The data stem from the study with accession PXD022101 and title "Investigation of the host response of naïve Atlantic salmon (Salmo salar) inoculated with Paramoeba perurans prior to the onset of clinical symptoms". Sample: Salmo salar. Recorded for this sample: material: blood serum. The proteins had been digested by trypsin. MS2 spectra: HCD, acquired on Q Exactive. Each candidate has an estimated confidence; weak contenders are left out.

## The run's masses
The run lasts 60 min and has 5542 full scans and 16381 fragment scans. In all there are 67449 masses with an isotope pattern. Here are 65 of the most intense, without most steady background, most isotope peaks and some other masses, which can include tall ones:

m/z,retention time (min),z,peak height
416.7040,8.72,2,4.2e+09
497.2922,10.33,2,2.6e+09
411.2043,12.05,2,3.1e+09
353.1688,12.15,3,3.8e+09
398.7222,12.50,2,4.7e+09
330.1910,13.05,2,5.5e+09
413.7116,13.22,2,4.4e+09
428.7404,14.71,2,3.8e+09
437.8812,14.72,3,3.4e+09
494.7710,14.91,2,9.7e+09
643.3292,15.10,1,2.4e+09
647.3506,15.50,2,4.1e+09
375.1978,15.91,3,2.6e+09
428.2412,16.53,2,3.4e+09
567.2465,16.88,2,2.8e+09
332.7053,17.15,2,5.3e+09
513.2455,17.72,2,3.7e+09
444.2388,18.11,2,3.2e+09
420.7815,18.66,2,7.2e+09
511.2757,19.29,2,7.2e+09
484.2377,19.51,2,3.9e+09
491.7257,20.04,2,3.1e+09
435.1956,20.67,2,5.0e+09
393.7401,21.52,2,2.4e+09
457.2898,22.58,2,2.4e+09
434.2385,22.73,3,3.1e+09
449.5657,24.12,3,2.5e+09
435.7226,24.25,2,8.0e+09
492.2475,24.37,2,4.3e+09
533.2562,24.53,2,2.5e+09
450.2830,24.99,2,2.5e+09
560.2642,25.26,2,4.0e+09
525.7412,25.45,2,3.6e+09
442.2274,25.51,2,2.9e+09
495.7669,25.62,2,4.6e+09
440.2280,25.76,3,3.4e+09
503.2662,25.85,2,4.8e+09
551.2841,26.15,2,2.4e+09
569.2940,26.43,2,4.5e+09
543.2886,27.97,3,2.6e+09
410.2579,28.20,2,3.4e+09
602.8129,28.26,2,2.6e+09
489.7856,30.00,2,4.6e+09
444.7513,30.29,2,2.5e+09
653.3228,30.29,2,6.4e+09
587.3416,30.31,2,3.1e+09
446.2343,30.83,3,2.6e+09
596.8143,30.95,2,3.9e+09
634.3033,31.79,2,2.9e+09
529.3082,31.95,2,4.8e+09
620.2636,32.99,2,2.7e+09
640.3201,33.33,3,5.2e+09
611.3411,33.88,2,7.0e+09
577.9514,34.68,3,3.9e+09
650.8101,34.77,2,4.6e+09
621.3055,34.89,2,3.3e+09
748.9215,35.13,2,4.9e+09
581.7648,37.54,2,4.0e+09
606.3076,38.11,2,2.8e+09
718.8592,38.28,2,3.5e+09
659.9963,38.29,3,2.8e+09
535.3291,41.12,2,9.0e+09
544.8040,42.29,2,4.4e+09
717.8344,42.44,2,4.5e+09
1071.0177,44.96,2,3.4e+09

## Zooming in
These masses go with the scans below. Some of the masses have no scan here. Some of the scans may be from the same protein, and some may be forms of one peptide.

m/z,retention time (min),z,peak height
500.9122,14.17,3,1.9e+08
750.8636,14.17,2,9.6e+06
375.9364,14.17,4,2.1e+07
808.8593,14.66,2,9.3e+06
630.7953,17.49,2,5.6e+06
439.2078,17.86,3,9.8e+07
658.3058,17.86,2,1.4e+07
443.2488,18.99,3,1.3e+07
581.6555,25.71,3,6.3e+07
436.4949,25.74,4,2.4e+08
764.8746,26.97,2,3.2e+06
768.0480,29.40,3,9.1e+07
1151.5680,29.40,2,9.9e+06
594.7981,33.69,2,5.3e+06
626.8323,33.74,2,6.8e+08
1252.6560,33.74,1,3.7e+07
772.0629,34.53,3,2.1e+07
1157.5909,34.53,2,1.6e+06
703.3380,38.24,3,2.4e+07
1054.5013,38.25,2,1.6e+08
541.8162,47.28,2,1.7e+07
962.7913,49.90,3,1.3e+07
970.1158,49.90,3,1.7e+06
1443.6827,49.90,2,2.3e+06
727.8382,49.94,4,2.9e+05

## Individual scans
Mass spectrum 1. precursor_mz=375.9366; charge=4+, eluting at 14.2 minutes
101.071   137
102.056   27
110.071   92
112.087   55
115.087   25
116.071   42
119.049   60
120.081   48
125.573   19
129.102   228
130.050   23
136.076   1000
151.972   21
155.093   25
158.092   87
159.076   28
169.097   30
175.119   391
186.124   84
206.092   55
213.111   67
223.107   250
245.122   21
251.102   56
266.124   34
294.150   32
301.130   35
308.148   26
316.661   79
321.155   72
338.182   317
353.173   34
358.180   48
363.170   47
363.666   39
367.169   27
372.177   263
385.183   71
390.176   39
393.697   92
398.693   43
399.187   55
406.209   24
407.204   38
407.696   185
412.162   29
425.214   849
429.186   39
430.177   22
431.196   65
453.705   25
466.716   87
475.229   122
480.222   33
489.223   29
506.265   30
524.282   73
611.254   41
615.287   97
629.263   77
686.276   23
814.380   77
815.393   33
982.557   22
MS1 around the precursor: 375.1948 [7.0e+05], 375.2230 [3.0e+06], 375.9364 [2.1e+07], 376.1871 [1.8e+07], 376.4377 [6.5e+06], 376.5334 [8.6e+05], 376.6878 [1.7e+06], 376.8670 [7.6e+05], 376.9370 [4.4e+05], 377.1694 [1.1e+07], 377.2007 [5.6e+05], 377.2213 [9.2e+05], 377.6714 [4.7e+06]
Proposed sequence: GKEYHQAYVSYR
Certainty: 99%
Peak annotations: 101.071 is Q immonium, 102.056 is E immonium, 110.071 is H immonium, 112.087 is R-17 immonium, 136.076 is Y immonium, 158.092 is y1-17, 169.097 is b2-17, 175.119 is y1, 186.124 is b2, 213.111 is y3(2+), 223.107 is internal SY-28, 251.102 is internal SY, 266.124 is internal HQ, 301.130 is internal YH, 308.148 is b5(2+), 321.155 is y2-17, 338.182 is y2, 363.170 is b6-18(2+), 363.666 is b6-17(2+), 372.177 is b6(2+), 398.693 is b7-18(2+), 407.204 is y3-18, 407.696 is b7(2+), 425.214 is y3, 429.186 is internal YHQ, 480.222 is b8-18(2+), 489.223 is b8(2+), 524.282 is y4, 615.287 is b5, 814.380 is b7

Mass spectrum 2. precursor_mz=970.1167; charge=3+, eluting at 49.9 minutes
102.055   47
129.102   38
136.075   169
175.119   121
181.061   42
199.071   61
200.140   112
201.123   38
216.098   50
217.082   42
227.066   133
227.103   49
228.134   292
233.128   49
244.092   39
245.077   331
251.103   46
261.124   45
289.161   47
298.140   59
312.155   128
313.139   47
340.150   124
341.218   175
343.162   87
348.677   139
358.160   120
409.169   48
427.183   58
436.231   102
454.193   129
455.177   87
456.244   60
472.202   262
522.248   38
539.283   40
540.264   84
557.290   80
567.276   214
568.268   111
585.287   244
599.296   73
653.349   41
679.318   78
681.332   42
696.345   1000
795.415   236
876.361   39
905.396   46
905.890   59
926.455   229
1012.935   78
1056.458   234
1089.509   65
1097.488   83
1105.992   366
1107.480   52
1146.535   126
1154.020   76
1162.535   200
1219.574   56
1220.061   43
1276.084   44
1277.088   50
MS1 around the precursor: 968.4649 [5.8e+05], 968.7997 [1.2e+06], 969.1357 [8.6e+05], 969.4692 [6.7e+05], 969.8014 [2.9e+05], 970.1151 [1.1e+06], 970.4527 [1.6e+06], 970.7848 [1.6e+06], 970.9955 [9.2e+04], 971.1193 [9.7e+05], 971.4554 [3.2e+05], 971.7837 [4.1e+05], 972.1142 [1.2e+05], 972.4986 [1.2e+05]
Proposed sequence: EDINLIVSNTPEAENTGYMVPYFNR with a sodium ion in place of a proton (+21.982 Da); the site is not settled
Certainty: 90%
Peak annotations: 102.055 is a1, 136.075 is Y immonium, 175.119 is y1, 200.140 is internal IN-28, 216.098 is internal NT, 217.082 is a2, 227.066 is b2-18, 228.134 is internal IN, 233.128 is internal PY-28, 244.092 is internal EN, 245.077 is b2, 261.124 is internal PY, 289.161 is y2, 340.150 is b3-18, 341.218 is internal INL, 343.162 is internal DIN, 348.677 is y5(2+), 358.160 is b3, 436.231 is y3, 454.193 is b4-18, 455.177 is b4-17, 456.244 is internal DINL, 472.202 is b4, 557.290 is a5, 567.276 is b5-18, 585.287 is b5, 599.296 is y4, 679.318 is y5-17, 696.345 is y5, 795.415 is y6, 905.396 is y15(2+), 905.890 is y15(2+) iso1, 926.455 is y7, 1012.935 is y17(2+), 1056.458 is y18(2+), 1089.509 is y8, 1097.488 is y19-17(2+), 1105.992 is y19(2+), 1146.535 is y9, 1154.020 is y20-17(2+), 1162.535 is y20(2+), 1276.084 is y22(2+)

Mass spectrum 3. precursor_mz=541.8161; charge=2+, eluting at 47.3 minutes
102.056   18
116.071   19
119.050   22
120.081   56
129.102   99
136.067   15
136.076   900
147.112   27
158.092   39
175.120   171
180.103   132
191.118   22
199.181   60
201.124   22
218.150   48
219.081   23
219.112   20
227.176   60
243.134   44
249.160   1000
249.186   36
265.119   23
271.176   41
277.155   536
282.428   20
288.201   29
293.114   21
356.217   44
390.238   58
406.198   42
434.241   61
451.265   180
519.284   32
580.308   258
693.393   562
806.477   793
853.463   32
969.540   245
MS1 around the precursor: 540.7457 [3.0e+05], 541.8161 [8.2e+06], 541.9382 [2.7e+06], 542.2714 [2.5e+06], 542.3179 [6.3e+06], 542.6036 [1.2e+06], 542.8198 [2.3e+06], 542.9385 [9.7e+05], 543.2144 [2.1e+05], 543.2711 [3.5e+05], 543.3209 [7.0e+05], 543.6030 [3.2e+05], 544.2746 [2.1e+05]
Proposed sequence: IYILEYLR
Certainty: 99%
Peak annotations: 102.056 is E immonium, 136.076 is Y immonium, 158.092 is y1-17, 175.120 is y1, 199.181 is internal IL-28, 227.176 is internal IL, 243.134 is internal LE, 249.160 is a2, 265.119 is internal EY-28, 271.176 is y2-17, 277.155 is b2, 288.201 is y2, 293.114 is internal EY, 356.217 is internal ILE, 390.238 is b3, 406.198 is internal LEY, 434.241 is y3-17, 451.265 is y3, 519.284 is internal YILE, 580.308 is y4, 693.393 is y5, 806.477 is y6, 969.540 is y7

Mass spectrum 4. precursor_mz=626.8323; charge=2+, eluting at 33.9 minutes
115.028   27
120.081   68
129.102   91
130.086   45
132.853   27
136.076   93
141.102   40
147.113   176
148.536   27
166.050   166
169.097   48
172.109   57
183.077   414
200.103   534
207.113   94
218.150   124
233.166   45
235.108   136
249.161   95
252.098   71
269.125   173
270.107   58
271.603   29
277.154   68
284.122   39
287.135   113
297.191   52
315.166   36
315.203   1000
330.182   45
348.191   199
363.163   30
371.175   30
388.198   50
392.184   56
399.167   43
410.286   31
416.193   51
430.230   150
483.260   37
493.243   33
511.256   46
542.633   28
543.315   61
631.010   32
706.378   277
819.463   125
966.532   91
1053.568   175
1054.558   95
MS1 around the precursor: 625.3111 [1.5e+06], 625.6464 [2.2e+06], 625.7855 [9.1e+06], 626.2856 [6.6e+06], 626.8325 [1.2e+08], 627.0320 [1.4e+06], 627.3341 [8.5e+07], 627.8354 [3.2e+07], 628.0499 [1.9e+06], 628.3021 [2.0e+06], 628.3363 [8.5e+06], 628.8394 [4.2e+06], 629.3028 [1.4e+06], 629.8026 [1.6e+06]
Proposed sequence: AQSFIYIDPAK
Certainty: 99%
Peak annotations: 120.081 is F immonium, 129.102 is y1-18, 130.086 is y1-17, 136.076 is Y immonium, 141.102 is internal PA-28, 147.113 is y1, 169.097 is internal PA, 172.109 is a2, 183.077 is b2-17, 200.103 is b2, 207.113 is internal SF-28, 218.150 is y2, 235.108 is internal SF, 249.161 is internal IY-28, 269.125 is b3-18, 270.107 is b3-17, 277.154 is internal IY, 284.122 is internal DPA, 287.135 is b3, 297.191 is y3-18, 315.203 is y3, 330.182 is internal SFI-18, 348.191 is internal SFI, 392.184 is internal YID, 416.193 is b4-18, 430.230 is y4, 511.256 is internal SFIY, 543.315 is y5, 706.378 is y6, 819.463 is y7, 966.532 is y8, 1053.568 is y9

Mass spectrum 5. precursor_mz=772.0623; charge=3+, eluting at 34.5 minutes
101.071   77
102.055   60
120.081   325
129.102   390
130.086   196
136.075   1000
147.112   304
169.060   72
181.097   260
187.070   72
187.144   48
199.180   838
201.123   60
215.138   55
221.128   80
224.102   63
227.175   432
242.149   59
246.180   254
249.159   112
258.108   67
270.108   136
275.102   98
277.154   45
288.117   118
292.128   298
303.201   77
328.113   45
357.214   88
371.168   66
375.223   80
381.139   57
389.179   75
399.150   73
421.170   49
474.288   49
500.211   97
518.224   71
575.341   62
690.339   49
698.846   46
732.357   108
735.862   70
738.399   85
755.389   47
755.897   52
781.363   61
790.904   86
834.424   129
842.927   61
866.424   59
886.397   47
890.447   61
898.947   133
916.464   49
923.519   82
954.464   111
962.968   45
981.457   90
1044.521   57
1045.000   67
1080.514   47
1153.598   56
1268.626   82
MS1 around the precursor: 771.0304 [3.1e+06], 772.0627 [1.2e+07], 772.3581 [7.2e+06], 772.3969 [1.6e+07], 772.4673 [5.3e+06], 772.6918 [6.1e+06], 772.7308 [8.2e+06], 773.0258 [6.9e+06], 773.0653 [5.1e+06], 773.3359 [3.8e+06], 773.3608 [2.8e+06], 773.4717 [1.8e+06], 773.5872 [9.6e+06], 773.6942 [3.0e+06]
Proposed sequence: LLYQESALQDTEGKYTVEVK
Certainty: 99%
Peak annotations: 101.071 is Q immonium, 102.055 is E immonium, 129.102 is y1-18, 130.086 is y1-17, 136.075 is Y immonium, 147.112 is y1, 169.060 is internal EG-18, 187.070 is internal EG, 199.180 is a2, 201.123 is internal TV, 227.175 is b2, 242.149 is internal LQ, 246.180 is y2, 249.159 is internal LY-28, 258.108 is internal QE, 270.108 is internal ESA-18, 277.154 is internal LY, 288.117 is internal ESA, 292.128 is internal YQ, 357.214 is y3-18, 375.223 is y3, 421.170 is internal YQE, 474.288 is y4, 575.341 is y5, 690.339 is y12-17(2+), 698.846 is y12(2+), 738.399 is y6, 755.389 is y13(2+), 755.897 is y13(2+) iso1, 790.904 is y14(2+), 834.424 is y15(2+), 890.447 is y16-17(2+), 898.947 is y16(2+), 923.519 is y8, 954.464 is y17-17(2+), 962.968 is y17(2+), 1044.521 is y18(2+), 1153.598 is y10, 1268.626 is y11

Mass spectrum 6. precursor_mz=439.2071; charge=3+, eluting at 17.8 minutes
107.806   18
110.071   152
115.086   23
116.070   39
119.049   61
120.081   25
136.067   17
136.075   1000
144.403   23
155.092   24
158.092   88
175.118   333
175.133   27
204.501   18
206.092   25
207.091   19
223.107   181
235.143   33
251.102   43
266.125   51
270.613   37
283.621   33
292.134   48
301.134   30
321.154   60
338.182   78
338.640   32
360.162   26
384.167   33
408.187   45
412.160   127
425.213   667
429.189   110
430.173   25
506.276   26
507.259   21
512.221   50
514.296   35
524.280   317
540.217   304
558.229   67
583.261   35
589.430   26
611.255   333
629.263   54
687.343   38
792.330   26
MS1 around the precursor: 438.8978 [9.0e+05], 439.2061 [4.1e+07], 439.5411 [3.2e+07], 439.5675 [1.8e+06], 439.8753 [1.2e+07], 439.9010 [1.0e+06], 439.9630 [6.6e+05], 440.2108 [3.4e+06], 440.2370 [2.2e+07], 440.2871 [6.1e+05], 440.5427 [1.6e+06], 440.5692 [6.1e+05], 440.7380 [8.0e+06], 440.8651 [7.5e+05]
Against scan 1, the neutral mass is about 185.12 Da lighter. The peaks in common include that scan's y1, y2, y3 and y4. Shifted by that mass: scan 1's b5 to 430.173 (b3 here), b7 to 629.263 (b5 here).
Proposed sequence: EYHQAYVSYR
Certainty: 99%
Peak annotations: 110.071 is H immonium, 136.075 is Y immonium, 158.092 is y1-17, 175.118 is y1, 223.107 is internal SY-28, 251.102 is internal SY, 266.125 is internal HQ, 270.613 is b4-18(2+), 321.154 is y2-17, 338.182 is y2, 408.187 is y3-17, 412.160 is b3-18, 425.213 is y3, 429.189 is internal YHQ, 430.173 is b3, 506.276 is y4-18, 507.259 is y4-17, 524.280 is y4, 540.217 is b4-18, 558.229 is b4, 611.255 is b5-18, 629.263 is b5, 687.343 is y5, 792.330 is b6

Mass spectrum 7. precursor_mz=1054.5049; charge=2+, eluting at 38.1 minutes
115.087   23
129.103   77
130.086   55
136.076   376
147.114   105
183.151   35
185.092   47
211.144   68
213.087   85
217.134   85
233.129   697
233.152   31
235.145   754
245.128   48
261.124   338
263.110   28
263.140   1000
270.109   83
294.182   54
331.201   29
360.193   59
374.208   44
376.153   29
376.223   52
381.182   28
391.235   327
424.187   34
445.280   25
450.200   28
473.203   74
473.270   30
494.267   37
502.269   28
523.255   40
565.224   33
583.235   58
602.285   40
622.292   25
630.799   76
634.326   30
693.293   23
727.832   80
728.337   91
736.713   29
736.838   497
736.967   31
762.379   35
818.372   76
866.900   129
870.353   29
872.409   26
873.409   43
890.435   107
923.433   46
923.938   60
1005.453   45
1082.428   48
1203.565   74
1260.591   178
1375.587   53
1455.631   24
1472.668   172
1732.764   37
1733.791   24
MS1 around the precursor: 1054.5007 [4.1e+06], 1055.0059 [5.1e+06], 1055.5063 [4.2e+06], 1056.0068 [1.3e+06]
Proposed sequence: YVIPYPDGPTDQQNEPFK
Certainty: 99%
Peak annotations: 129.103 is y1-18, 130.086 is y1-17, 136.076 is Y immonium, 147.114 is y1, 183.151 is internal IP-28, 185.092 is internal PD-28, 211.144 is internal IP, 213.087 is internal PD, 233.129 is internal PY-28, 235.145 is a2, 245.128 is b2-18, 261.124 is internal PY, 263.140 is b2, 270.109 is internal PDG, 294.182 is y2, 374.208 is y3-17, 376.153 is internal YPD, 376.223 is b3, 391.235 is y3, 445.280 is a4, 473.203 is internal PYPD, 473.270 is b4, 502.269 is y4-18, 583.235 is internal PDGPTD, 602.285 is y10(2+), 622.292 is y11-17(2+), 630.799 is y11(2+), 634.326 is y5, 727.832 is y13-18(2+), 728.337 is y13-17(2+), 736.838 is y13(2+), 762.379 is y6, 818.372 is y14(2+), 866.900 is y15(2+), 873.409 is y7-17, 890.435 is y7, 923.433 is y16(2+), 923.938 is y16(2+) iso1, 1005.453 is y8, 1203.565 is y10, 1260.591 is y11, 1375.587 is y12, 1455.631 is y13-17, 1472.668 is y13, 1732.764 is y15

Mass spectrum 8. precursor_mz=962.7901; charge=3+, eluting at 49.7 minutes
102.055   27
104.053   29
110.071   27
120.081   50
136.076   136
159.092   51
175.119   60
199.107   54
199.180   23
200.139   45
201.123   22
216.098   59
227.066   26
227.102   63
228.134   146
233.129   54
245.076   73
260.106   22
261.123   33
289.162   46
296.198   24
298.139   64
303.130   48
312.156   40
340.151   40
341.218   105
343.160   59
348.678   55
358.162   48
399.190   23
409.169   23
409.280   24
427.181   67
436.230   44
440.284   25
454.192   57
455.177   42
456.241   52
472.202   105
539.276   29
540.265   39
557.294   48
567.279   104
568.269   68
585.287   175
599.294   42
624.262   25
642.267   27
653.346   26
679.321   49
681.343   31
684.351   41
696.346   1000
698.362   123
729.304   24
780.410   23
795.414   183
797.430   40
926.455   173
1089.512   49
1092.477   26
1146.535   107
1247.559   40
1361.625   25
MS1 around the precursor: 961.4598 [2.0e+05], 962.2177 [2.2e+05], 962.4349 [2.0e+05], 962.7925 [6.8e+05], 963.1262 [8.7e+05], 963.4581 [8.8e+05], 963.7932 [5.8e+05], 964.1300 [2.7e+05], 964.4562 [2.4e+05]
Against scan 2, this peptide measures about 21.98 Da lighter. Shared peaks include scan 2's y3, y4, y5, y5(2+), y6, y7, y8 and y9.
Proposed sequence: EDINLIVSNTPEAENTGYMVPYFNR
Certainty: 99%
Peak annotations: 102.055 is a1, 104.053 is M immonium, 120.081 is F immonium, 136.076 is Y immonium, 175.119 is y1, 199.107 is internal TP, 200.139 is internal IN-28, 216.098 is internal NT, 227.066 is b2-18, 227.102 is internal PE, 228.134 is internal IN, 233.129 is internal PY-28, 245.076 is b2, 261.123 is internal PY, 289.162 is y2, 298.139 is internal PEA, 303.130 is internal SNT, 340.151 is b3-18, 341.218 is internal INL, 343.160 is internal DIN, 348.678 is y5(2+), 358.162 is b3, 399.190 is internal TPEA, 427.181 is internal PEAE, 436.230 is y3, 440.284 is internal NLIV, 454.192 is b4-18, 455.177 is b4-17, 456.241 is internal DINL, 472.202 is b4, 557.294 is a5, 567.279 is b5-18, 585.287 is b5, 599.294 is y4, 679.321 is y5-17, 681.343 is b6-17, 696.346 is y5, 780.410 is b7-17, 795.414 is y6, 926.455 is y7, 1089.512 is y8, 1146.535 is y9, 1361.625 is y11

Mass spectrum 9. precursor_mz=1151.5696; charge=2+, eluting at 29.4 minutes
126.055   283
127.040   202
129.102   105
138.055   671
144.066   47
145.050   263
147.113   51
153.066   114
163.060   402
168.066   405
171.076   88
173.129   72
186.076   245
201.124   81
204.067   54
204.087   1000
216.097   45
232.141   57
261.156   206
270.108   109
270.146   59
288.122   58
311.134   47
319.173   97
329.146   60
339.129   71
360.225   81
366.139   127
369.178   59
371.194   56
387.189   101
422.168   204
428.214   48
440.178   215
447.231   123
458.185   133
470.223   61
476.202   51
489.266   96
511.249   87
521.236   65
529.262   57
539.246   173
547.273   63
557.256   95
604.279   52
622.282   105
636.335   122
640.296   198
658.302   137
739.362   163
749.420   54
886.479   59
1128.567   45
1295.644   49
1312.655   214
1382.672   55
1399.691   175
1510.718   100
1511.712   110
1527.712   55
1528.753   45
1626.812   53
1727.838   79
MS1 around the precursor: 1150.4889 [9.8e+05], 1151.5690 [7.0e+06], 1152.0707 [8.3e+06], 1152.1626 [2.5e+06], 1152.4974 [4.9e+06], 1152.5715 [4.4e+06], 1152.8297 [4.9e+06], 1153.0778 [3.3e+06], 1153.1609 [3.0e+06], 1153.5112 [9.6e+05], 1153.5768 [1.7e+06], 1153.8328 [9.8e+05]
Proposed sequence: EGTSTVTVQSPSGGQHLFEVNK
Certainty: 99%
Peak annotations: 129.102 is y1-18, 147.113 is y1, 261.156 is y2, 270.108 is b3-18, 288.122 is b3, 329.146 is internal SPSG, 360.225 is y3, 458.185 is b5-18, 476.202 is b5, 489.266 is y4, 557.256 is b6-18, 636.335 is y5, 658.302 is b7-18, 749.420 is y6, 886.479 is y7, 1128.567 is y10, 1295.644 is y12-17, 1312.655 is y12, 1382.672 is y13-17, 1399.691 is y13, 1510.718 is y14-17, 1511.712 is y14-17 iso1, 1626.812 is y15, 1727.838 is y16

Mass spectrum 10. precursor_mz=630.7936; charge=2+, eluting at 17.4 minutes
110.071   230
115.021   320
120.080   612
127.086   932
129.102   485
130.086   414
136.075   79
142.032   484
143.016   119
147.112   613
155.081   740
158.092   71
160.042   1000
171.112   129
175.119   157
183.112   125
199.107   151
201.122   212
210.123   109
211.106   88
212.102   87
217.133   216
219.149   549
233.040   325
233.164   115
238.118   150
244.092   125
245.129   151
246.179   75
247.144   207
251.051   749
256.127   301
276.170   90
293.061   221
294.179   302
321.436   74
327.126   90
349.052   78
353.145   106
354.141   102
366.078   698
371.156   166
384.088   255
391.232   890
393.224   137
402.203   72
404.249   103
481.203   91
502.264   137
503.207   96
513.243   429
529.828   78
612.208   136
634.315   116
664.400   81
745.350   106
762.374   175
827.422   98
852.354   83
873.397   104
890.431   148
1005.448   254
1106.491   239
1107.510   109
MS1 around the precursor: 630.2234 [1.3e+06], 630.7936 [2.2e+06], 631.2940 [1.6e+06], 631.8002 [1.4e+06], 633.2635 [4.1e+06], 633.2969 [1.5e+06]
Compared with scan 7, the neutral mass is about 847.42 Da lighter. The peaks in common include scan 7's y1, y2, y3, y5, y6, y7 and y8.
Proposed sequence: GPTDQQNEPFK
Certainty: 99%
Peak annotations: 120.080 is F immonium, 127.086 is a2, 129.102 is y1-18, 130.086 is y1-17, 147.112 is y1, 155.081 is b2, 171.112 is internal PT-28, 199.107 is internal PT, 217.133 is internal PF-28, 238.118 is b3-18, 244.092 is internal DQ, 245.129 is internal PF, 256.127 is b3, 276.170 is y2-18, 294.179 is y2, 353.145 is b4-18, 371.156 is b4, 391.232 is y3, 481.203 is b5-18, 502.264 is y4-18, 634.315 is y5, 745.350 is y6-17, 762.374 is y6, 873.397 is y7-17, 890.431 is y7, 1005.448 is y8, 1106.491 is y9

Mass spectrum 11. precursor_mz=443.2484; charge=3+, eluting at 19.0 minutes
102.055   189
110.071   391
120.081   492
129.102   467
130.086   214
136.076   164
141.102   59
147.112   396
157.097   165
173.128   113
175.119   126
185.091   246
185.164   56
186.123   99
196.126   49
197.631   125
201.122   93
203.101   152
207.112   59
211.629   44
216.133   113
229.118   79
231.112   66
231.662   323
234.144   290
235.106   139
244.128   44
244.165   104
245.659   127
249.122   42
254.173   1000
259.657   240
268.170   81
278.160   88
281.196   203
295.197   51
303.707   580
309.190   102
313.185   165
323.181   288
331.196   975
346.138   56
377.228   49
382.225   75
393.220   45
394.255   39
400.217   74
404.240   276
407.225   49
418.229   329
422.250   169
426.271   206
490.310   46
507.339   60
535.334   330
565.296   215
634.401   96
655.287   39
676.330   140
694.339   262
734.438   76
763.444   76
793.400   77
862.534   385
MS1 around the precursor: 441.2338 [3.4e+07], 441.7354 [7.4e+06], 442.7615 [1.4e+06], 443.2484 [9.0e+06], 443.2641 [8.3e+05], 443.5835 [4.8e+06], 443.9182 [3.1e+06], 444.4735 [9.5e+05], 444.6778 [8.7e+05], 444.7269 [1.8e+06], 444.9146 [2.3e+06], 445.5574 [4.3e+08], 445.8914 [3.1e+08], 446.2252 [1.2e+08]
Proposed sequence: HK(cam)VLVEFSPSK
Certainty: 45%
Competing matches: H(cam)KVLVEFSPSK - 25%
Peak annotations for the first candidate: 102.055 is E immonium, 110.071 is H immonium, 120.081 is F immonium, 129.102 is y1-18, 130.086 is y1-17, 147.112 is y1, 157.097 is y3-18(2+), 185.091 is internal SP, 201.122 is internal VE-28, 207.112 is internal FS-28, 211.629 is b3(2+), 216.133 is y2-18, 229.118 is internal VE, 234.144 is y2, 235.106 is internal FS, 259.657 is b4-17(2+), 268.170 is b4(2+), 309.190 is b5-17(2+), 313.185 is y3-18, 323.181 is b2, 331.196 is y3, 382.225 is b6(2+), 394.255 is a3, 400.217 is y4-18, 404.240 is b3-18, 418.229 is y4, 422.250 is b3, 507.339 is a4, 535.334 is b4, 565.296 is y5, 634.401 is b5, 676.330 is y6-18, 694.339 is y6, 763.444 is b6, 793.400 is y7

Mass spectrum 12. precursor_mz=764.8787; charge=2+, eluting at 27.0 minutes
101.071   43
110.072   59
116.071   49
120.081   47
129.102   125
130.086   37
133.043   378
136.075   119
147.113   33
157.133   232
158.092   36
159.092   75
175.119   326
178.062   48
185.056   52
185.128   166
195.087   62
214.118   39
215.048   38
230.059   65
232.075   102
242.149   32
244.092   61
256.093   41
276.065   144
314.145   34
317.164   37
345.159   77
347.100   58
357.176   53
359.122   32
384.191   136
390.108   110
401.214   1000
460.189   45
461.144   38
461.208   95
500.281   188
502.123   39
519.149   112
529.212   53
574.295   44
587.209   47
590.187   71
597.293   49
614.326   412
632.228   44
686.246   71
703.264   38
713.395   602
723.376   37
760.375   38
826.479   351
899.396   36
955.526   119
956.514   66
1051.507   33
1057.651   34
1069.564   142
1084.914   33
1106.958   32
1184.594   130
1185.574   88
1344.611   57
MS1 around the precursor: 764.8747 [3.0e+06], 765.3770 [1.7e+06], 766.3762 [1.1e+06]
Proposed sequence: IAC(cam)DNEIVNVPER
Certainty: 99%
Peak annotations: 133.043 is C(cam) immonium, 157.133 is a2, 158.092 is y1-17, 175.119 is y1, 185.128 is b2, 214.118 is internal VN, 232.075 is internal AC(cam), 244.092 is internal NE, 276.065 is internal C(cam)D, 317.164 is a3, 345.159 is b3, 347.100 is internal AC(cam)D, 357.176 is internal NEI, 359.122 is internal DNE, 384.191 is y3-17, 390.108 is internal C(cam)DN, 401.214 is y3, 460.189 is b4, 461.144 is internal AC(cam)DN, 500.281 is y4, 519.149 is internal C(cam)DNE, 597.293 is y5-17, 614.326 is y5, 686.246 is b6-17, 703.264 is b6, 713.395 is y6, 826.479 is y7, 955.526 is y8, 1069.564 is y9, 1184.594 is y10, 1344.611 is y11

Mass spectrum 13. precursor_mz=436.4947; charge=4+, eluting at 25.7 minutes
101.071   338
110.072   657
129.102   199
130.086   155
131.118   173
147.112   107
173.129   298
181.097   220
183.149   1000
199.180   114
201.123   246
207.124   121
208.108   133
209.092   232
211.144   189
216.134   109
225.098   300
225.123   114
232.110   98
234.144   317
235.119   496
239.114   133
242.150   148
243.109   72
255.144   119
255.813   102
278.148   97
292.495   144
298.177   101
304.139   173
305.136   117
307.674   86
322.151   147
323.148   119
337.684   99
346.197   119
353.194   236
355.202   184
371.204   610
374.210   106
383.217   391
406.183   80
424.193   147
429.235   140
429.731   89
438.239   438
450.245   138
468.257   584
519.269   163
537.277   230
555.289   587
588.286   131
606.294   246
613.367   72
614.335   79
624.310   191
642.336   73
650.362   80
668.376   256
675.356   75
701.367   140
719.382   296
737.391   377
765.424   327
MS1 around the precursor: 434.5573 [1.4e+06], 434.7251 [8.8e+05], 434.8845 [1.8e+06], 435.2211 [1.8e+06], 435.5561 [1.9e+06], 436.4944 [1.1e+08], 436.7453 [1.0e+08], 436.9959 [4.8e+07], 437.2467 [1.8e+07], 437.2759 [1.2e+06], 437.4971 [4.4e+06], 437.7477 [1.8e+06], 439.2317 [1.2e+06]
Proposed sequence: GQHTLSLIQPISPHSK
Certainty: 99%
Peak annotations: 101.071 is Q immonium, 110.072 is H immonium, 129.102 is y1-18, 130.086 is y1-17, 147.112 is y1, 173.129 is internal LS-28, 183.149 is internal PI-28, 201.123 is internal LS, 207.124 is internal PH-28, 211.144 is internal PI, 216.134 is y2-18, 225.098 is internal HS, 234.144 is y2, 235.119 is internal PH, 239.114 is internal HT, 242.150 is internal IQ, 255.813 is y7(3+), 278.148 is y5(2+), 298.177 is internal PIS, 304.139 is internal SPH-18, 305.136 is b3-18, 322.151 is internal SPH, 323.148 is b3, 353.194 is y3-18, 371.204 is y3, 374.210 is y7-18(2+), 383.217 is y7(2+), 406.183 is b4-18, 424.193 is b4, 438.239 is y8-18(2+), 450.245 is y4-18, 468.257 is y4, 519.269 is b5-18, 537.277 is b5, 555.289 is y5, 606.294 is b6-18, 624.310 is b6, 650.362 is y6-18, 668.376 is y6, 719.382 is b7-18, 737.391 is b7, 765.424 is y7

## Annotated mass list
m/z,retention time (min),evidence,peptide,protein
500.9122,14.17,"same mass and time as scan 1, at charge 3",GKEYHQAYVSYR,Alpha-2-macroglobulin isoform X2 (A0ABM3FAW6)
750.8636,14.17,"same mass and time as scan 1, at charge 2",GKEYHQAYVSYR,Alpha-2-macroglobulin isoform X2 (A0ABM3FAW6)
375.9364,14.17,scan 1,GKEYHQAYVSYR,Alpha-2-macroglobulin isoform X2 (A0ABM3FAW6)
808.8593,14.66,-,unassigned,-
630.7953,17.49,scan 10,GPTDQQNEPFK,Alpha-2-macroglobulin isoform X2 (A0ABM3FAW6)
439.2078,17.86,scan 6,EYHQAYVSYR,Alpha-2-macroglobulin isoform X2 (A0ABM3FAW6)
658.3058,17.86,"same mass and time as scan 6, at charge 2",EYHQAYVSYR,Alpha-2-macroglobulin isoform X2 (A0ABM3FAW6)
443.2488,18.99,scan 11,HK(cam)VLVEFSPSK (only a guess),"Alpha-2-macroglobulin isoform X2 (A0ABM3FAW6), if the peptide is right"
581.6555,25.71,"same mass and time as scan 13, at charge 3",GQHTLSLIQPISPHSK,Alpha-2-macroglobulin isoform X2 (A0ABM3FAW6)
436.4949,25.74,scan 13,GQHTLSLIQPISPHSK,Alpha-2-macroglobulin isoform X2 (A0ABM3FAW6)
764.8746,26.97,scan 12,IAC(cam)DNEIVNVPER,Alpha-2-macroglobulin isoform X2 (A0ABM3FAW6)
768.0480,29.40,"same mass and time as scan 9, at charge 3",EGTSTVTVQSPSGGQHLFEVNK,Alpha-2-macroglobulin isoform X2 (A0ABM3FAW6)
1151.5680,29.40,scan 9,EGTSTVTVQSPSGGQHLFEVNK,Alpha-2-macroglobulin isoform X2 (A0ABM3FAW6)
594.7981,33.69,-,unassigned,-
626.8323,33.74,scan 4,AQSFIYIDPAK,Alpha-2-macroglobulin isoform X2 (A0ABM3FAW6)
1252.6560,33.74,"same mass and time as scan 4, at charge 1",AQSFIYIDPAK,Alpha-2-macroglobulin isoform X2 (A0ABM3FAW6)
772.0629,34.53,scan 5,LLYQESALQDTEGKYTVEVK,Alpha-2-macroglobulin isoform X2 (A0ABM3FAW6)
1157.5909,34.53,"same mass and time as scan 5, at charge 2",LLYQESALQDTEGKYTVEVK,Alpha-2-macroglobulin isoform X2 (A0ABM3FAW6)
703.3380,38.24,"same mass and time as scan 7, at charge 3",YVIPYPDGPTDQQNEPFK,Alpha-2-macroglobulin isoform X2 (A0ABM3FAW6)
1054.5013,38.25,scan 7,YVIPYPDGPTDQQNEPFK,Alpha-2-macroglobulin isoform X2 (A0ABM3FAW6)
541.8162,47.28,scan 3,IYILEYLR,Alpha-2-macroglobulin isoform X2 (A0ABM3FAW6)
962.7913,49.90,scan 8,EDINLIVSNTPEAENTGYMVPYFNR,Alpha-2-macroglobulin isoform X2 (A0ABM3FAW6)
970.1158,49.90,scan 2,"EDINLIVSNTPEAENTGYMVPYFNR plus a sodium ion in place of a proton (+21.982 Da), site not determined",Alpha-2-macroglobulin isoform X2 (A0ABM3FAW6)
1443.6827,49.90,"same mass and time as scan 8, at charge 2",EDINLIVSNTPEAENTGYMVPYFNR,Alpha-2-macroglobulin isoform X2 (A0ABM3FAW6)
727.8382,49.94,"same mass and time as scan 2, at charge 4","EDINLIVSNTPEAENTGYMVPYFNR, carrying a sodium ion in place of a proton (+21.982 Da) at an undetermined site",Alpha-2-macroglobulin isoform X2 (A0ABM3FAW6)

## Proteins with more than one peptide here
- Scans 1, 2, 3, 4, 5, 6, 7, 8, 9, 10, 12 and 13: 11 peptides of Alpha-2-macroglobulin isoform X2 (LOC106612536, A0ABM3FAW6). These scans cover residues 429-469, 664-681, 706-717, 898-910, 1001-1008, 1065-1075, 1268-1289 and 1293-1312 of its 1463 residues. Scan 11 may belong here too.